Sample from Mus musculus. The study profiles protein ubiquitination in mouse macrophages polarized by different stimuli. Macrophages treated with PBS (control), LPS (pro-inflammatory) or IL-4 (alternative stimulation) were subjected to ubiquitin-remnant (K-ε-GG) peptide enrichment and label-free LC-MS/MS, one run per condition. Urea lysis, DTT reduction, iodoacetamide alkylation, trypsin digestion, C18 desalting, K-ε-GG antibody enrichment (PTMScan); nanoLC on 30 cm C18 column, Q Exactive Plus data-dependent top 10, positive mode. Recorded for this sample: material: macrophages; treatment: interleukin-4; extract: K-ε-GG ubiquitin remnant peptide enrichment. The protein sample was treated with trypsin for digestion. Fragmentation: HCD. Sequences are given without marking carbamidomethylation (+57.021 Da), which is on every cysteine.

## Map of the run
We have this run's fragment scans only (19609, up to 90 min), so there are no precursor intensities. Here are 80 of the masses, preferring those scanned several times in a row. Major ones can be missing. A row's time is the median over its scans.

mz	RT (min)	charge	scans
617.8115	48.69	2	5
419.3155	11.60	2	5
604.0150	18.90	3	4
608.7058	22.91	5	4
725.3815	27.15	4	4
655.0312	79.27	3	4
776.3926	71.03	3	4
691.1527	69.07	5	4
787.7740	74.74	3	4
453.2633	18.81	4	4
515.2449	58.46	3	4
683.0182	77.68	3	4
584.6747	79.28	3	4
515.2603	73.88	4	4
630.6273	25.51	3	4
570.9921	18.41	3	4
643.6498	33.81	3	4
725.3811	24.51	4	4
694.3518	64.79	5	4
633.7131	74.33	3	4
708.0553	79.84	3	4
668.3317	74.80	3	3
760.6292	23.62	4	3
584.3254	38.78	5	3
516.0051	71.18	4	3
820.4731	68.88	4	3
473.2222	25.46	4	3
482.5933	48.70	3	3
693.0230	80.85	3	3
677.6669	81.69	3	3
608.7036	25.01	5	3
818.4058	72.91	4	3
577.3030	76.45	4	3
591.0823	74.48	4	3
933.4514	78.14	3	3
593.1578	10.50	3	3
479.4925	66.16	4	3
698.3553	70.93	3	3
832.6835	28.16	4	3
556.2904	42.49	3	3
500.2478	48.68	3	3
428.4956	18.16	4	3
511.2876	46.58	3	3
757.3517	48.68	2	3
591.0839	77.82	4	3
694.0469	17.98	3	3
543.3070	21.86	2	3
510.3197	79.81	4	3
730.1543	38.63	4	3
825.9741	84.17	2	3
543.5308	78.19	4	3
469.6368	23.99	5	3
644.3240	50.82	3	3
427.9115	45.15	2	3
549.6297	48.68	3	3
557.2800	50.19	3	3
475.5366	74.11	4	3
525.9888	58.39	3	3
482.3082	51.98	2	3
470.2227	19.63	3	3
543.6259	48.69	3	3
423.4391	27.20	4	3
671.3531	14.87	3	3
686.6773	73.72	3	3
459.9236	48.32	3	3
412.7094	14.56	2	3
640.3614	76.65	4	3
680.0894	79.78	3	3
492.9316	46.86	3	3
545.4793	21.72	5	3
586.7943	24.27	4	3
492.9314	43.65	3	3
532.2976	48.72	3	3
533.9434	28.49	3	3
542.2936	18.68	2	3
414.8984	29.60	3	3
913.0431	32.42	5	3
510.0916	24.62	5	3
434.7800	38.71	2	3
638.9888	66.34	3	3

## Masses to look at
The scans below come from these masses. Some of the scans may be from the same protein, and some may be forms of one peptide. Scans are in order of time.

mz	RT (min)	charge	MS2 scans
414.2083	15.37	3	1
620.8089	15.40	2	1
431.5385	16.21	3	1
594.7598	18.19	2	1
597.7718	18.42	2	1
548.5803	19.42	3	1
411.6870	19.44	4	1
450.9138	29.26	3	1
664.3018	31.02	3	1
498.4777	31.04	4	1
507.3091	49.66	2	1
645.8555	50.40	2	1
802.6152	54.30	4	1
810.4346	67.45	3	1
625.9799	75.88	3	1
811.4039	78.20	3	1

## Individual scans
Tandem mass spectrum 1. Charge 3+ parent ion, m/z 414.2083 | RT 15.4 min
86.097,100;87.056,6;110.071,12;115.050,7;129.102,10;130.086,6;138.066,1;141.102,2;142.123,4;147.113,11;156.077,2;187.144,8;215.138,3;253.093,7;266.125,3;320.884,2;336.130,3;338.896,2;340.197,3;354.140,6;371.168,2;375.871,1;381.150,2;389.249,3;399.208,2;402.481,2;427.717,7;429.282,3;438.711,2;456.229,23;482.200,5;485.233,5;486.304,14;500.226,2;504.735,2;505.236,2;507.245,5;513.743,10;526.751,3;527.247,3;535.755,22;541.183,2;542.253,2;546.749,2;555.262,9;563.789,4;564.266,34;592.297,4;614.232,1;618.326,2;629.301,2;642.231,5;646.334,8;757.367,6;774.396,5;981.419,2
Assignment: ITDHQCPK[GG]K
ID confidence: confident
Ions assigned:
86.097,100 immonium L/I;87.056,6 unassigned;110.071,12 immonium H;115.050,7 unassigned;129.102,10 y1-H2O+;130.086,6 y1-NH3+;138.066,1 unassigned;141.102,2 unassigned;142.123,4 unassigned;147.113,11 y1+;156.077,2 unassigned;187.144,8 a2+;215.138,3 b2+;253.093,7 int(DH);266.125,3 int(HQ);320.884,2 unassigned;336.130,3 int(TDH-H2O);338.896,2 unassigned;340.197,3 int(PK[GG]);354.140,6 int(TDH);371.168,2 unassigned;375.871,1 unassigned;381.150,2 int(DHQ);389.249,3 y2+;399.208,2 unassigned;402.481,2 unassigned;427.717,7 unassigned;429.282,3 unassigned;438.711,2 unassigned;456.229,23 y6++;482.200,5 int(TDHQ);485.233,5 unassigned;486.304,14 y3+;500.226,2 int(CPK[GG]);504.735,2 y7-H2O++;505.236,2 y7-H2O++ iso1;507.245,5 unassigned;513.743,10 y7++;526.751,3 unassigned;527.247,3 unassigned;535.755,22 unassigned;541.183,2 int(DHQC);542.253,2 unassigned;546.749,2 unassigned;555.262,9 y8-H2O++;563.789,4 unassigned;564.266,34 y8++;592.297,4 unassigned;614.232,1 unassigned;618.326,2 unassigned;629.301,2 y4-NH3+;642.231,5 unassigned;646.334,8 y4+;757.367,6 y5-NH3+;774.396,5 y5+;981.419,2 unassigned

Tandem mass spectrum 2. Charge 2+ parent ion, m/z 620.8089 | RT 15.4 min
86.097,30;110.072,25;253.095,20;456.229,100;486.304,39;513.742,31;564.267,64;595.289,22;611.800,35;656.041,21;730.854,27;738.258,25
Same neutral mass as scan 1, in a different charge state and at about the same time. Recurring here: that scan's y3+, y6++, y7++ and y8++.
Assignment: ITDHQCPK[GG]K
ID confidence: tentative
Other possibilities: ITDHQCPKK[GG], doubtful
Same sequence; the site is what is uncertain.
Ions assigned (best match):
86.097,30 immonium L/I;110.072,25 immonium H;253.095,20 int(DH);456.229,100 y6++;486.304,39 y3+;513.742,31 y7++;564.267,64 y8++;595.289,22 b5+;611.800,35 prec-H2O++;656.041,21 unassigned;730.854,27 unassigned;738.258,25 unassigned

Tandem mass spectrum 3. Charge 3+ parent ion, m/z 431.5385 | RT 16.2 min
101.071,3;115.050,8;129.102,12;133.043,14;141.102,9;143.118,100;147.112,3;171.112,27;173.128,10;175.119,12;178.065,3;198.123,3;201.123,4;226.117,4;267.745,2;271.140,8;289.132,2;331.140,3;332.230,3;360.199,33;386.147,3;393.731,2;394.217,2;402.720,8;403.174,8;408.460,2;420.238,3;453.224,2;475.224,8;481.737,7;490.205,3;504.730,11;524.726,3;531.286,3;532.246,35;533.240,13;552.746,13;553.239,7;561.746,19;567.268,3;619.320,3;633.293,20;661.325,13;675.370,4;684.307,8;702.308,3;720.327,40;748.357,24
Assignment: AVCK[GG]STGDGQR
ID confidence: confident
Ions assigned:
101.071,3 immonium Q;115.050,8 unassigned;129.102,12 unassigned;133.043,14 immonium C(cam);141.102,9 unassigned;143.118,100 a2+;147.112,3 unassigned;171.112,27 b2+;173.128,10 unassigned;175.119,12 y1+;178.065,3 unassigned;198.123,3 unassigned;201.123,4 unassigned;226.117,4 unassigned;267.745,2 unassigned;271.140,8 unassigned;289.132,2 unassigned;331.140,3 b3+;332.230,3 unassigned;360.199,33 y3+;386.147,3 unassigned;393.731,2 unassigned;394.217,2 unassigned;402.720,8 unassigned;403.174,8 int(CK[GG]);408.460,2 unassigned;420.238,3 unassigned;453.224,2 unassigned;475.224,8 y4+;481.737,7 y8++;490.205,3 int(CK[GG]S);504.730,11 unassigned;524.726,3 unassigned;531.286,3 unassigned;532.246,35 y5+;533.240,13 unassigned;552.746,13 y9-H2O++;553.239,7 y9-NH3++;561.746,19 y9++;567.268,3 unassigned;619.320,3 unassigned;633.293,20 y6+;661.325,13 unassigned;675.370,4 unassigned;684.307,8 unassigned;702.308,3 y7-H2O+;720.327,40 y7+;748.357,24 unassigned

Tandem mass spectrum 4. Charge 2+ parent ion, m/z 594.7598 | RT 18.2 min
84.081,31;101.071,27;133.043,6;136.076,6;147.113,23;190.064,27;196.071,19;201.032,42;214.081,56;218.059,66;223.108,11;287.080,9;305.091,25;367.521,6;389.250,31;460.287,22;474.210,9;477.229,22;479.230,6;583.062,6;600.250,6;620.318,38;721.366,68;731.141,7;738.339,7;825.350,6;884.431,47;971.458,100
Assignment: GCSYTCAK[GG]K
ID confidence: fairly confident
Ions assigned:
84.081,31 immonium K-NH3;101.071,27 unassigned;133.043,6 immonium C(cam);136.076,6 immonium Y;147.113,23 y1+;190.064,27 a2+;196.071,19 unassigned;201.032,42 unassigned;214.081,56 unassigned;218.059,66 b2+;223.108,11 unassigned;287.080,9 b3-H2O+;305.091,25 b3+;367.521,6 unassigned;389.250,31 y2+;460.287,22 y3+;474.210,9 int(CAK[GG]);477.229,22 y7-H2O++;479.230,6 unassigned;583.062,6 unassigned;600.250,6 unassigned;620.318,38 y4+;721.366,68 y5+;731.141,7 unassigned;738.339,7 unassigned;825.350,6 unassigned;884.431,47 y6+;971.458,100 y7+

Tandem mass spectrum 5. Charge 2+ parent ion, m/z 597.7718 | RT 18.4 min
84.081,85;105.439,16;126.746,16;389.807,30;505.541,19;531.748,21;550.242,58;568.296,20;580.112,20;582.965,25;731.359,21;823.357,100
Assignment: EK[GG]CINCTR
ID confidence: leaning
Ions assigned:
84.081,85 unassigned;105.439,16 unassigned;126.746,16 unassigned;389.807,30 unassigned;505.541,19 unassigned;531.748,21 unassigned;550.242,58 y4+;568.296,20 unassigned;580.112,20 unassigned;582.965,25 unassigned;731.359,21 unassigned;823.357,100 y6+

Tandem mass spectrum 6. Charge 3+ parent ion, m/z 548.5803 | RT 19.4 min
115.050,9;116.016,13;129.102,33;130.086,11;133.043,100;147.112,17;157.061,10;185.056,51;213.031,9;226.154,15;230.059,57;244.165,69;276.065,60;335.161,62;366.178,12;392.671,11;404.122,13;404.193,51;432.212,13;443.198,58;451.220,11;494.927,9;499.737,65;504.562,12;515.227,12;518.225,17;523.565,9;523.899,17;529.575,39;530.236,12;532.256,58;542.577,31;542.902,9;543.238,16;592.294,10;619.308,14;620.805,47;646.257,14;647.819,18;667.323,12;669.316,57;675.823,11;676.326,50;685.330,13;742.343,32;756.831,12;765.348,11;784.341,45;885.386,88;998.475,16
Assignment: CDQK[GG]ITDHQCPK
ID confidence: confident
Ions assigned:
115.050,9 unassigned;116.016,13 unassigned;129.102,33 y1-H2O+;130.086,11 y1-NH3+;133.043,100 a1+;147.112,17 y1+;157.061,10 unassigned;185.056,51 unassigned;213.031,9 unassigned;226.154,15 y2-H2O+;230.059,57 unassigned;244.165,69 y2+;276.065,60 b2+;335.161,62 y5++;366.178,12 unassigned;392.671,11 y6++;404.122,13 b3+;404.193,51 y3+;432.212,13 unassigned;443.198,58 y7++;451.220,11 unassigned;494.927,9 unassigned;499.737,65 y8++;504.562,12 unassigned;515.227,12 y4-NH3+;518.225,17 unassigned;523.565,9 unassigned;523.899,17 unassigned;529.575,39 unassigned;530.236,12 unassigned;532.256,58 y4+;542.577,31 prec-H2O+++;542.902,9 prec-NH3+++;543.238,16 prec-NH3+++ iso1;592.294,10 unassigned;619.308,14 unassigned;620.805,47 y9++;646.257,14 b4+;647.819,18 unassigned;667.323,12 unassigned;669.316,57 y5+;675.823,11 y10-H2O++;676.326,50 y10-NH3++;685.330,13 unassigned;742.343,32 y11++;756.831,12 unassigned;765.348,11 unassigned;784.341,45 y6+;885.386,88 y7+;998.475,16 y8+

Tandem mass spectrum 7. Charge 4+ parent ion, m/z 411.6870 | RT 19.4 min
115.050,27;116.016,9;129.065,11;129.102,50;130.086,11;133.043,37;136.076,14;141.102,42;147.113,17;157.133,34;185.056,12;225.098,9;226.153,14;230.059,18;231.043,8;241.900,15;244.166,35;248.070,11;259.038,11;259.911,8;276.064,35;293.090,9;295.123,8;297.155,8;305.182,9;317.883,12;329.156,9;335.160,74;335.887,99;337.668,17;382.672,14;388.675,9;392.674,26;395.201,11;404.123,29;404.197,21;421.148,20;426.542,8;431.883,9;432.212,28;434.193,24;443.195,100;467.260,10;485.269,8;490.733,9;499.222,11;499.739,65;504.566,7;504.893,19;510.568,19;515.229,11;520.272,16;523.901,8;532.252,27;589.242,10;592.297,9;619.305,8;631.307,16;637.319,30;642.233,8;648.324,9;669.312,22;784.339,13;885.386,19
The same neutral mass as scan 6, in a different charge state and at about the same time. The peaks in common include that scan's y4+, y5+, y5++, y6+, y6++, y7+, y7++ and y8++.
Assignment: CDQK[GG]ITDHQCPK
ID confidence: confident
Ions assigned:
115.050,27 unassigned;116.016,9 unassigned;129.065,11 unassigned;129.102,50 y1-H2O+;130.086,11 y1-NH3+;133.043,37 a1+;136.076,14 unassigned;141.102,42 unassigned;147.113,17 y1+;157.133,34 unassigned;185.056,12 unassigned;225.098,9 unassigned;226.153,14 y2-H2O+;230.059,18 unassigned;231.043,8 unassigned;241.900,15 unassigned;244.166,35 y2+;248.070,11 a2+;259.038,11 unassigned;259.911,8 unassigned;276.064,35 b2+;293.090,9 unassigned;295.123,8 unassigned;297.155,8 unassigned;305.182,9 unassigned;317.883,12 unassigned;329.156,9 unassigned;335.160,74 y5++;335.887,99 unassigned;337.668,17 unassigned;382.672,14 unassigned;388.675,9 unassigned;392.674,26 y6++;395.201,11 unassigned;404.123,29 b3+;404.197,21 y3+;421.148,20 unassigned;426.542,8 unassigned;431.883,9 unassigned;432.212,28 unassigned;434.193,24 y7-H2O++;443.195,100 y7++;467.260,10 unassigned;485.269,8 unassigned;490.733,9 y8-H2O++;499.222,11 unassigned;499.739,65 y8++;504.566,7 unassigned;504.893,19 unassigned;510.568,19 unassigned;515.229,11 y4-NH3+;520.272,16 unassigned;523.901,8 unassigned;532.252,27 y4+;589.242,10 unassigned;592.297,9 unassigned;619.305,8 unassigned;631.307,16 unassigned;637.319,30 unassigned;642.233,8 unassigned;648.324,9 unassigned;669.312,22 y5+;784.339,13 y6+;885.386,19 y7+

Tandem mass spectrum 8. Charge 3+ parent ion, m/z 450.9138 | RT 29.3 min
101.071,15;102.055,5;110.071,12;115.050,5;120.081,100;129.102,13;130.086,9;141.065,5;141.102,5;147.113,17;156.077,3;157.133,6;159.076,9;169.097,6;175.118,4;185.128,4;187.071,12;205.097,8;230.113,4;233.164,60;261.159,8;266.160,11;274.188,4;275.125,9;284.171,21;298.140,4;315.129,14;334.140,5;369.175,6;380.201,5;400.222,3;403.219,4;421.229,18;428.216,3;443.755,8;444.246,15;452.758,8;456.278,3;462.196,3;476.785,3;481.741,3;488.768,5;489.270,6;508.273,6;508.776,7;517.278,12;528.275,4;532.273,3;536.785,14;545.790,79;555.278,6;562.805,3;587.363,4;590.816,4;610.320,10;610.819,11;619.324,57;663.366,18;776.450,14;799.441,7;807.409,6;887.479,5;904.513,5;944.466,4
Assignment: LFGEQLK[GG]HHK
ID confidence: confident
Ions assigned:
101.071,15 immonium Q;102.055,5 immonium E;110.071,12 immonium H;115.050,5 unassigned;120.081,100 immonium F;129.102,13 y1-H2O+;130.086,9 y1-NH3+;141.065,5 unassigned;141.102,5 unassigned;147.113,17 y1+;156.077,3 unassigned;157.133,6 unassigned;159.076,9 int(GE-CO);169.097,6 unassigned;175.118,4 unassigned;185.128,4 unassigned;187.071,12 int(GE);205.097,8 int(FG);230.113,4 unassigned;233.164,60 a2+;261.159,8 b2+;266.160,11 y2-H2O+;274.188,4 unassigned;275.125,9 int(HH);284.171,21 y2+;298.140,4 unassigned;315.129,14 int(GEQ);334.140,5 int(FGE);369.175,6 unassigned;380.201,5 int(K[GG]H);400.222,3 unassigned;403.219,4 y3-H2O+;421.229,18 y3+;428.216,3 int(GEQL);443.755,8 unassigned;444.246,15 y6-NH3++;452.758,8 y6++;456.278,3 unassigned;462.196,3 int(FGEQ);476.785,3 unassigned;481.741,3 unassigned;488.768,5 unassigned;489.270,6 unassigned;508.273,6 y7-H2O++;508.776,7 y7-H2O++ iso1;517.278,12 y7++;528.275,4 unassigned;532.273,3 unassigned;536.785,14 y8-H2O++;545.790,79 y8++;555.278,6 unassigned;562.805,3 unassigned;587.363,4 unassigned;590.816,4 unassigned;610.320,10 y9-H2O++;610.819,11 y9-H2O++ iso1;619.324,57 y9++;663.366,18 y4+;776.450,14 y5+;799.441,7 unassigned;807.409,6 unassigned;887.479,5 y6-NH3+;904.513,5 y6+;944.466,4 unassigned

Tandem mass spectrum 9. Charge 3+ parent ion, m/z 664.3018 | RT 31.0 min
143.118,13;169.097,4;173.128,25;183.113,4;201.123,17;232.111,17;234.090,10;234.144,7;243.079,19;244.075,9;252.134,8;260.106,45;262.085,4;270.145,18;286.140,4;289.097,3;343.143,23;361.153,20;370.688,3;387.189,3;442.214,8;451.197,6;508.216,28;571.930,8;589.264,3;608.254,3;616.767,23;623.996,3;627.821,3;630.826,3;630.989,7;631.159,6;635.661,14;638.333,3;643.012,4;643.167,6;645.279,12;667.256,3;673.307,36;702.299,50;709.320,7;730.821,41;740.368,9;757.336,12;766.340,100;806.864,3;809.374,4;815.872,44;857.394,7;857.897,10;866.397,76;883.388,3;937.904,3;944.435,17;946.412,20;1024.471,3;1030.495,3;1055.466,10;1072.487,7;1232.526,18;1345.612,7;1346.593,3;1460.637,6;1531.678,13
Assignment: VCTVADLCQK[GG]GHGGCSK
ID confidence: confident
Ions assigned:
143.118,13 unassigned;169.097,4 unassigned;173.128,25 int(TV-CO);183.113,4 int(TV-H2O);201.123,17 int(TV);232.111,17 a2+;234.090,10 int(CT-CO);234.144,7 y2+;243.079,19 unassigned;244.075,9 int(CT-H2O);252.134,8 unassigned;260.106,45 b2+;262.085,4 int(CT);270.145,18 unassigned;286.140,4 int(VAD);289.097,3 int(CQ);343.143,23 b3-H2O+;361.153,20 b3+;370.688,3 unassigned;387.189,3 int(TVAD);442.214,8 b4-H2O+;451.197,6 y4+;508.216,28 y5+;571.930,8 unassigned;589.264,3 unassigned;608.254,3 y10-NH3++;616.767,23 y10++;623.996,3 unassigned;627.821,3 unassigned;630.826,3 unassigned;630.989,7 unassigned;631.159,6 unassigned;635.661,14 unassigned;638.333,3 unassigned;643.012,4 unassigned;643.167,6 unassigned;645.279,12 y6+;667.256,3 unassigned;673.307,36 y11++;702.299,50 y7+;709.320,7 unassigned;730.821,41 y12++;740.368,9 unassigned;757.336,12 y13-H2O++;766.340,100 y13++;806.864,3 y14-H2O++;809.374,4 unassigned;815.872,44 y14++;857.394,7 y15-H2O++;857.897,10 y15-H2O++ iso1;866.397,76 y15++;883.388,3 unassigned;937.904,3 y16-NH3++;944.435,17 y8+;946.412,20 y16++;1024.471,3 unassigned;1030.495,3 unassigned;1055.466,10 y9-NH3+;1072.487,7 y9+;1232.526,18 y10+;1345.612,7 y11+;1346.593,3 unassigned;1460.637,6 y12+;1531.678,13 y13+

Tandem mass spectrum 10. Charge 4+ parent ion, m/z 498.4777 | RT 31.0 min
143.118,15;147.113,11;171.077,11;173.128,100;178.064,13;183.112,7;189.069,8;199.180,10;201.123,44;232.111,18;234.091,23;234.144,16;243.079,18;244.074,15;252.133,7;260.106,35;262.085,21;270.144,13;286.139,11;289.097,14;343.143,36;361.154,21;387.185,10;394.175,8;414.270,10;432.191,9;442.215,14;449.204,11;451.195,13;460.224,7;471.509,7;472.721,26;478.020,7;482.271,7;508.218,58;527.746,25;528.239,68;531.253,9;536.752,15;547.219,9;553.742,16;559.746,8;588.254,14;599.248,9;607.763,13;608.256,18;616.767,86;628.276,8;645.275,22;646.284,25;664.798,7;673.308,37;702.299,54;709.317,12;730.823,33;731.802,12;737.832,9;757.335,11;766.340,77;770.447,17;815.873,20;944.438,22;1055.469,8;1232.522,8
The same neutral mass as scan 9, in a different charge state and at about the same time. The peaks in common include that scan's y7+, y8+, y10+, y10++, y11++, y12++, y13++ and y14++.
Assignment: VCTVADLCQK[GG]GHGGCSK
ID confidence: confident
Ions assigned:
143.118,15 unassigned;147.113,11 y1+;171.077,11 unassigned;173.128,100 int(TV-CO);178.064,13 unassigned;183.112,7 int(TV-H2O);189.069,8 unassigned;199.180,10 unassigned;201.123,44 int(TV);232.111,18 a2+;234.091,23 int(CT-CO);234.144,16 y2+;243.079,18 unassigned;244.074,15 int(CT-H2O);252.133,7 unassigned;260.106,35 b2+;262.085,21 int(CT);270.144,13 unassigned;286.139,11 int(VAD);289.097,14 int(CQ);343.143,36 b3-H2O+;361.154,21 b3+;387.185,10 int(TVAD);394.175,8 y3+;414.270,10 unassigned;432.191,9 int(CTVA);442.215,14 b4-H2O+;449.204,11 y11+++;451.195,13 y4+;460.224,7 b4+;471.509,7 unassigned;472.721,26 y8++;478.020,7 unassigned;482.271,7 unassigned;508.218,58 y5+;527.746,25 y9-H2O++;528.239,68 y9-NH3++;531.253,9 b5+;536.752,15 y9++;547.219,9 unassigned;553.742,16 unassigned;559.746,8 unassigned;588.254,14 int(CQK[GG]G);599.248,9 unassigned;607.763,13 y10-H2O++;608.256,18 y10-NH3++;616.767,86 y10++;628.276,8 b6-H2O+;645.275,22 y6+;646.284,25 b6+;664.798,7 unassigned;673.308,37 y11++;702.299,54 y7+;709.317,12 unassigned;730.823,33 y12++;731.802,12 unassigned;737.832,9 unassigned;757.335,11 y13-H2O++;766.340,77 y13++;770.447,17 unassigned;815.873,20 y14++;944.438,22 y8+;1055.469,8 y9-NH3+;1232.522,8 y10+

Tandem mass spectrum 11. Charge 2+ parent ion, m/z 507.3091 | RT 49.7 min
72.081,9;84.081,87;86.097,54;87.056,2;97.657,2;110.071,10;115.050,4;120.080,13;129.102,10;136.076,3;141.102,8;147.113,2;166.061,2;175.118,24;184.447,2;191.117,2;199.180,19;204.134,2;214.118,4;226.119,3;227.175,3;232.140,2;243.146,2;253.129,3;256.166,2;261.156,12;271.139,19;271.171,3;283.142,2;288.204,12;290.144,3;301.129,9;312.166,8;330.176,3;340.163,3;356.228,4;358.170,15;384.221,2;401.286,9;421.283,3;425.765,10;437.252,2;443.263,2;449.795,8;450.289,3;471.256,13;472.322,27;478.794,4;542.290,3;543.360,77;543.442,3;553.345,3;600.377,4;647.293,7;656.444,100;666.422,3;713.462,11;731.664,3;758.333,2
Assignment: DK[GG]LAAILR
ID confidence: confident
Ions assigned:
72.081,9 unassigned;84.081,87 unassigned;86.097,54 immonium L/I;87.056,2 unassigned;97.657,2 unassigned;110.071,10 unassigned;115.050,4 unassigned;120.080,13 unassigned;129.102,10 unassigned;136.076,3 unassigned;141.102,8 unassigned;147.113,2 unassigned;166.061,2 unassigned;175.118,24 y1+;184.447,2 unassigned;191.117,2 unassigned;199.180,19 int(IL-CO);204.134,2 unassigned;214.118,4 unassigned;226.119,3 unassigned;227.175,3 int(IL);232.140,2 unassigned;243.146,2 unassigned;253.129,3 unassigned;256.166,2 int(LAA);261.156,12 unassigned;271.139,19 unassigned;271.171,3 unassigned;283.142,2 unassigned;288.204,12 y2+;290.144,3 unassigned;301.129,9 unassigned;312.166,8 unassigned;330.176,3 a2+;340.163,3 b2-H2O+;356.228,4 int(K[GG]L);358.170,15 b2+;384.221,2 unassigned;401.286,9 y3+;421.283,3 unassigned;425.765,10 unassigned;437.252,2 unassigned;443.263,2 a3+;449.795,8 y7++;450.289,3 unassigned;471.256,13 b3+;472.322,27 y4+;478.794,4 unassigned;542.290,3 b4+;543.360,77 y5+;543.442,3 unassigned;553.345,3 unassigned;600.377,4 unassigned;647.293,7 unassigned;656.444,100 y6+;666.422,3 unassigned;713.462,11 unassigned;731.664,3 unassigned;758.333,2 unassigned

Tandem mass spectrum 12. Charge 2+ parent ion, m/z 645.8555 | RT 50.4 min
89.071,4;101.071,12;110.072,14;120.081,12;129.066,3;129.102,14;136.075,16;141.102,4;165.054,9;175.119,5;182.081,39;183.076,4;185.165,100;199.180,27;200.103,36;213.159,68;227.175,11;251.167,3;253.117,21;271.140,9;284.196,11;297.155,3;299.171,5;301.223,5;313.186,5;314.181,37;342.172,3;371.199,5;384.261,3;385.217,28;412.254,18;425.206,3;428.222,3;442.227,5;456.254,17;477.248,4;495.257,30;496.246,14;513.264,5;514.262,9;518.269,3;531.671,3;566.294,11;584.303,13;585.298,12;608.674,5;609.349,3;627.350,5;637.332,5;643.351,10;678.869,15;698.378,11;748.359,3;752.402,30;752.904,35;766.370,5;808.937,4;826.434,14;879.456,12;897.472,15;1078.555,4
Assignment: LVAQIEAAK[GG]AY
ID confidence: confident
Ions assigned:
89.071,4 unassigned;101.071,12 immonium Q;110.072,14 unassigned;120.081,12 unassigned;129.066,3 unassigned;129.102,14 unassigned;136.075,16 immonium Y;141.102,4 unassigned;165.054,9 unassigned;175.119,5 unassigned;182.081,39 y1+;183.076,4 unassigned;185.165,100 a2+;199.180,27 unassigned;200.103,36 int(AQ);213.159,68 b2+;227.175,11 unassigned;251.167,3 unassigned;253.117,21 y2+;271.140,9 unassigned;284.196,11 b3+;297.155,3 unassigned;299.171,5 int(VAQ);301.223,5 unassigned;313.186,5 int(AQI);314.181,37 int(AK[GG]);342.172,3 unassigned;371.199,5 unassigned;384.261,3 a4+;385.217,28 int(AAK[GG]);412.254,18 b4+;425.206,3 unassigned;428.222,3 unassigned;442.227,5 int(AQIE);456.254,17 int(AAK[GG]A);477.248,4 y3-H2O+;495.257,30 y3+;496.246,14 unassigned;513.264,5 unassigned;514.262,9 int(EAAK[GG]);518.269,3 unassigned;531.671,3 unassigned;566.294,11 y4+;584.303,13 unassigned;585.298,12 unassigned;608.674,5 unassigned;609.349,3 unassigned;627.350,5 unassigned;637.332,5 y5+;643.351,10 unassigned;678.869,15 unassigned;698.378,11 unassigned;748.359,3 y6-H2O+;752.402,30 unassigned;752.904,35 unassigned;766.370,5 y6+;808.937,4 unassigned;826.434,14 unassigned;879.456,12 y7+;897.472,15 unassigned;1078.555,4 y9+

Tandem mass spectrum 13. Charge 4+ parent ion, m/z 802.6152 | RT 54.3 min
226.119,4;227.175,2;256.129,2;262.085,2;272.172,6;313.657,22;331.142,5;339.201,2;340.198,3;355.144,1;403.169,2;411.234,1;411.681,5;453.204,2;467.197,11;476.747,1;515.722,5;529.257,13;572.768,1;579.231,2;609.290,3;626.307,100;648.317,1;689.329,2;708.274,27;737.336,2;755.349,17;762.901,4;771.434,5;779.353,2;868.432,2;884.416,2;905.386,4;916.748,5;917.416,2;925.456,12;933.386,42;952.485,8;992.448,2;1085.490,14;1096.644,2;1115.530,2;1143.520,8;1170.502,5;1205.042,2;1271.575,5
Assignment: CDRFEPQPLQM[Oxidation]K[GG]TCSICGLEPPCPR with an M+1 precursor
ID confidence: confident
Ions assigned:
226.119,4 int(PQ);227.175,2 unassigned;256.129,2 unassigned;262.085,2 int(TC);272.172,6 y2+;313.657,22 y5++;331.142,5 int(ICG);339.201,2 int(QPL);340.198,3 unassigned;355.144,1 int(PPC);403.169,2 b6++;411.234,1 unassigned;411.681,5 unassigned;453.204,2 unassigned;467.197,11 b7++;476.747,1 unassigned;515.722,5 b8++;529.257,13 y4+;572.768,1 unassigned;579.231,2 b4+;609.290,3 unassigned;626.307,100 y5+;648.317,1 unassigned;689.329,2 unassigned;708.274,27 b5+;737.336,2 y6-H2O+;755.349,17 y6+;762.901,4 unassigned;771.434,5 unassigned;779.353,2 unassigned;868.432,2 y7+;884.416,2 unassigned;905.386,4 a7+;916.748,5 unassigned;917.416,2 unassigned;925.456,12 y8+;933.386,42 b7+;952.485,8 unassigned;992.448,2 unassigned;1085.490,14 y9+;1096.644,2 unassigned;1115.530,2 a9+;1143.520,8 b9+;1170.502,5 unassigned;1205.042,2 unassigned;1271.575,5 b10+

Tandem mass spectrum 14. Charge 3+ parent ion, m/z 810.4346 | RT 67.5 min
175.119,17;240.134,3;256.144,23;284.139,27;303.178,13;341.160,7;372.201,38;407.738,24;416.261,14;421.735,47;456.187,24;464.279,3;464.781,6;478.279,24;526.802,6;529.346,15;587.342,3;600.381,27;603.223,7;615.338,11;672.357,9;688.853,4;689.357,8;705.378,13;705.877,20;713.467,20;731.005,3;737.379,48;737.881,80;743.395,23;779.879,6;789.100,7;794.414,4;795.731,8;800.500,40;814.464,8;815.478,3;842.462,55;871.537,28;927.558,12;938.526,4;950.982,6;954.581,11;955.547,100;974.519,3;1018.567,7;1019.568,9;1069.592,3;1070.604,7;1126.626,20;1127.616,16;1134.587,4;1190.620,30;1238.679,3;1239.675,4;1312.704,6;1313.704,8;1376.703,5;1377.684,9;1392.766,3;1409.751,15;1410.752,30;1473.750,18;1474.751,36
Assignment: not identified

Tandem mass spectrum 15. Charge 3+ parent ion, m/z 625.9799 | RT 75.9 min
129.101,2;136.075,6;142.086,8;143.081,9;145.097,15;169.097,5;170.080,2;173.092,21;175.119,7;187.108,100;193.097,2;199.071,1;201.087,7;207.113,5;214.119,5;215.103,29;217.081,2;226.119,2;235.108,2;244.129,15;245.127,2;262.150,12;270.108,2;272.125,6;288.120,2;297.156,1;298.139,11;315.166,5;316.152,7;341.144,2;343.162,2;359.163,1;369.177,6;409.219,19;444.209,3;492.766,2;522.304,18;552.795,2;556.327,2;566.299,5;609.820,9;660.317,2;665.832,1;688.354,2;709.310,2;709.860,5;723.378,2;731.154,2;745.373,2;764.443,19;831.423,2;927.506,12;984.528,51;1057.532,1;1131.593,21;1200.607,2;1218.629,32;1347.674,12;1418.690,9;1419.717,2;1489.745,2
Assignment: N[Deamidated]VTAAAESFGYK[GG]IFSR
ID confidence: fairly confident
Ions assigned:
129.101,2 unassigned;136.075,6 immonium Y;142.086,8 unassigned;143.081,9 int(AA);145.097,15 int(TA-CO);169.097,5 unassigned;170.080,2 unassigned;173.092,21 int(TA);175.119,7 y1+;187.108,100 a2+;193.097,2 unassigned;199.071,1 int(ES-H2O);201.087,7 int(AE);207.113,5 int(SF-CO);214.119,5 int(AAA);215.103,29 b2+;217.081,2 int(ES);226.119,2 int(TAA-H2O);235.108,2 int(SF);244.129,15 int(TAA);245.127,2 y2-NH3+;262.150,12 y2+;270.108,2 int(AES-H2O);272.125,6 int(AAE);288.120,2 int(AES);297.156,1 unassigned;298.139,11 b3-H2O+;315.166,5 int(TAAA);316.152,7 b3+;341.144,2 unassigned;343.162,2 int(AAAE);359.163,1 unassigned;369.177,6 b4-H2O+;409.219,19 y3+;444.209,3 unassigned;492.766,2 y7++;522.304,18 y4+;552.795,2 unassigned;556.327,2 unassigned;566.299,5 y8++;609.820,9 y9++;660.317,2 unassigned;665.832,1 y10-NH3++;688.354,2 unassigned;709.310,2 unassigned;709.860,5 y11++;723.378,2 unassigned;731.154,2 unassigned;745.373,2 y12++;764.443,19 y5+;831.423,2 y14++;927.506,12 y6+;984.528,51 y7+;1057.532,1 unassigned;1131.593,21 y8+;1200.607,2 y9-H2O+;1218.629,32 y9+;1347.674,12 y10+;1418.690,9 y11+;1419.717,2 unassigned;1489.745,2 y12+

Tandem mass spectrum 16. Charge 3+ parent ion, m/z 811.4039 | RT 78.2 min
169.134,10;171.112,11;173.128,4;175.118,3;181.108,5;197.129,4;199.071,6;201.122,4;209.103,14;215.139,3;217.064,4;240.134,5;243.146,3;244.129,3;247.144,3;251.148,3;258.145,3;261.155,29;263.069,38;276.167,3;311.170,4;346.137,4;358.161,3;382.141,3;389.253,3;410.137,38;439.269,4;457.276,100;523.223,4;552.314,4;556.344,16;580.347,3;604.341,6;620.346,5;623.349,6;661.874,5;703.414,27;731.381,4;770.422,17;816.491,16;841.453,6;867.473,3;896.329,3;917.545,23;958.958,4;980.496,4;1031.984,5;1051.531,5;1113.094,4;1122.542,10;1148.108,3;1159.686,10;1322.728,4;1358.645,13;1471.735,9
Assignment: M[Oxidation]DFLEDELTYK[GG]TLFVPVNK
ID confidence: confident
Ions assigned:
169.134,10 int(VP-CO);171.112,11 unassigned;173.128,4 unassigned;175.118,3 unassigned;181.108,5 unassigned;197.129,4 int(VP);199.071,6 b2-CH4SO+;201.122,4 unassigned;209.103,14 unassigned;215.139,3 int(LT);217.064,4 unassigned;240.134,5 unassigned;243.146,3 y2-H2O+;244.129,3 y2-NH3+;247.144,3 int(FV);251.148,3 unassigned;258.145,3 unassigned;261.155,29 y2+;263.069,38 b2+;276.167,3 unassigned;311.170,4 int(PVN);346.137,4 b3-CH4SO+;358.161,3 int(LED);382.141,3 a3+;389.253,3 unassigned;410.137,38 b3+;439.269,4 y4-H2O+;457.276,100 y4+;523.223,4 b4+;552.314,4 unassigned;556.344,16 y5+;580.347,3 y9++;604.341,6 int(K[GG]TLF);620.346,5 unassigned;623.349,6 unassigned;661.874,5 y10++;703.414,27 y6+;731.381,4 unassigned;770.422,17 unassigned;816.491,16 y7+;841.453,6 unassigned;867.473,3 unassigned;896.329,3 b7+;917.545,23 y8+;958.958,4 unassigned;980.496,4 unassigned;1031.984,5 unassigned;1051.531,5 unassigned;1113.094,4 unassigned;1122.542,10 unassigned;1148.108,3 unassigned;1159.686,10 y9+;1322.728,4 y10+;1358.645,13 unassigned;1471.735,9 unassigned

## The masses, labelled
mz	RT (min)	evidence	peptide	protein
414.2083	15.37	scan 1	ITDHQCPK[GG]K	Stab1
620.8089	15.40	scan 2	ITDHQCPK[GG]K (site uncertain)	Stab1
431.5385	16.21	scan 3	AVCK[GG]STGDGQR	Stab1
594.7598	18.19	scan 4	GCSYTCAK[GG]K	Stab1
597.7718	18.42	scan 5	EK[GG]CINCTR (uncertain)	Stab1, if the peptide is right
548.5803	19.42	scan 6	CDQK[GG]ITDHQCPK	Stab1
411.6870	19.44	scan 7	CDQK[GG]ITDHQCPK	Stab1
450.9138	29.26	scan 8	LFGEQLK[GG]HHK	Stab1
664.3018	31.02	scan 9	VCTVADLCQK[GG]GHGGCSK	Stab1
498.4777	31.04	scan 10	VCTVADLCQK[GG]GHGGCSK	Stab1
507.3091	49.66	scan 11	DK[GG]LAAILR	Stab1
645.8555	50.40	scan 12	LVAQIEAAK[GG]AY	Stab1
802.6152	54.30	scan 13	CDRFEPQPLQM[Oxidation]K[GG]TCSICGLEPPCPR with an M+1 precursor	Stab1
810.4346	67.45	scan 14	unknown	-
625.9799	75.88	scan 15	N[Deamidated]VTAAAESFGYK[GG]IFSR	Stab1
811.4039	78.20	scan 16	M[Oxidation]DFLEDELTYK[GG]TLFVPVNK	Stab1

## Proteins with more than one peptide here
- Scans 1, 2, 3, 4, 6, 7, 8, 9, 10, 11, 12, 13, 15 and 16: 11 peptides of Stabilin-1 (Stab1, Q8R4Y4). These scans cover residues 1144-1164, 1307-1315, 1412-1424, 1556-1566, 1728-1743, 1790-1797, 1874-1898, 2088-2104 and 2356-2374 of its 2571 residues. Scan 5 may belong here too.